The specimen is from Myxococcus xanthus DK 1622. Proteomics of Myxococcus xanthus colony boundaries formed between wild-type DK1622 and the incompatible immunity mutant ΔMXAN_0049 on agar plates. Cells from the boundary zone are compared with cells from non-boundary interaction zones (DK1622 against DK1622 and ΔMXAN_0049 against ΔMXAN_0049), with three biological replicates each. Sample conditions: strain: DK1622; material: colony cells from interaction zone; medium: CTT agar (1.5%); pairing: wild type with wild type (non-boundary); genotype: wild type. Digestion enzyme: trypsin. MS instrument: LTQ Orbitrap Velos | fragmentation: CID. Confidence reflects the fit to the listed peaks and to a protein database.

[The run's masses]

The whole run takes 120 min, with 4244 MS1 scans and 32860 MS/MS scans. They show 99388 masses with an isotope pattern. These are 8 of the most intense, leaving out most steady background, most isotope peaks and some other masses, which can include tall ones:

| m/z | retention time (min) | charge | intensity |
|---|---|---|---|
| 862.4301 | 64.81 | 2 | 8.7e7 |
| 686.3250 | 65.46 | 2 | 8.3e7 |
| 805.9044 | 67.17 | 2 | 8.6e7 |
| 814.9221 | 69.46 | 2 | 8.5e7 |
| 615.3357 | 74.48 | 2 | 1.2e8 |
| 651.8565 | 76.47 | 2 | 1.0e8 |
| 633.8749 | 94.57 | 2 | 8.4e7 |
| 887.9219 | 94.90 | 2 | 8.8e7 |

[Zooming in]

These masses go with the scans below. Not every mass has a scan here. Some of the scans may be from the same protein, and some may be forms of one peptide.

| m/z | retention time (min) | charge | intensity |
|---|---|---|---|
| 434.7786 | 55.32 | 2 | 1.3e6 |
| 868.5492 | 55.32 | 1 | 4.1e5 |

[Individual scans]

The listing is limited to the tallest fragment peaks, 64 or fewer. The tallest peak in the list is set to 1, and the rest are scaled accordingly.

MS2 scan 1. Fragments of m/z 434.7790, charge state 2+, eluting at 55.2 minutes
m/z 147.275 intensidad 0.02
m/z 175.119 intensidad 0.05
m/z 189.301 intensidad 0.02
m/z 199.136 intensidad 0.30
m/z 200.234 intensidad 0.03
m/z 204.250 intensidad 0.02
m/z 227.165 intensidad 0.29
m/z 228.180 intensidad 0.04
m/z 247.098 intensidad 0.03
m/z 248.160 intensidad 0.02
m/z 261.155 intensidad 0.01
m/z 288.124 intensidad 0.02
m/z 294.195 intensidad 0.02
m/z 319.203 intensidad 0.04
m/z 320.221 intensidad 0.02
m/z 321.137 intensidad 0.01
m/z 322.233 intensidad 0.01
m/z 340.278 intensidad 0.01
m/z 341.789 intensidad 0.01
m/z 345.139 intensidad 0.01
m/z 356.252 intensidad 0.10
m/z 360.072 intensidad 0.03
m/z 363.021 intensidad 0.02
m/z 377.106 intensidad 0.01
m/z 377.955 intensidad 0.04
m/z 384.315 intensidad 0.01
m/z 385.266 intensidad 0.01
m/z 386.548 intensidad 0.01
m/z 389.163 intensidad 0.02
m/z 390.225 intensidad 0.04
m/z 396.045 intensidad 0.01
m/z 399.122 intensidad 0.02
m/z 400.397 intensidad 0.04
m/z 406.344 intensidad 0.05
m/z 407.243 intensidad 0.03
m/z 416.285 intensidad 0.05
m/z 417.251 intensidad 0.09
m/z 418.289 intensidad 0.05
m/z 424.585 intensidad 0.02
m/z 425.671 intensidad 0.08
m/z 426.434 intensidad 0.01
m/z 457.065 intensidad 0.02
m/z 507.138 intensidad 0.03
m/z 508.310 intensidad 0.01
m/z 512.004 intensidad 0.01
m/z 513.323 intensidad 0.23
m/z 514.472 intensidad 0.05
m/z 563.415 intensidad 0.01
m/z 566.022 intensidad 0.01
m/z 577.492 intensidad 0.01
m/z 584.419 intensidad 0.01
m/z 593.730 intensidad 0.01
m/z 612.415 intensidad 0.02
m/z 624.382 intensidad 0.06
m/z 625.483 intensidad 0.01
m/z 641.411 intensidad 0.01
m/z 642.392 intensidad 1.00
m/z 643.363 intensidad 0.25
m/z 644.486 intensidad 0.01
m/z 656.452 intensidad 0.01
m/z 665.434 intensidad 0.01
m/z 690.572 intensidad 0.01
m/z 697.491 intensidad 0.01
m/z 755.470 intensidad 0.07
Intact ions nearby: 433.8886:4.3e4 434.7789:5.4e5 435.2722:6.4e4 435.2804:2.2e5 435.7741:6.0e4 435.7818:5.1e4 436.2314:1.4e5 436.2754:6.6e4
Assignments: 416.285 = y4, 513.323 = y5 +P, 642.392 = y6 +E, 755.470 = y7 +I, 665.434 = b6, 624.382 = y6-H2O
Best hit: IIEPVLGK (prob. 0.99)
Source protein: glutathione transferase (MXAN_1427, Q1DCD9)

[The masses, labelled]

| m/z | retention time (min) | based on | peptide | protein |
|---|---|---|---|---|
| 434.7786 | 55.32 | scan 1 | IIEPVLGK | glutathione transferase (Q1DCD9) |
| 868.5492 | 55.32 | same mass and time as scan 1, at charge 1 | IIEPVLGK | glutathione transferase (Q1DCD9) |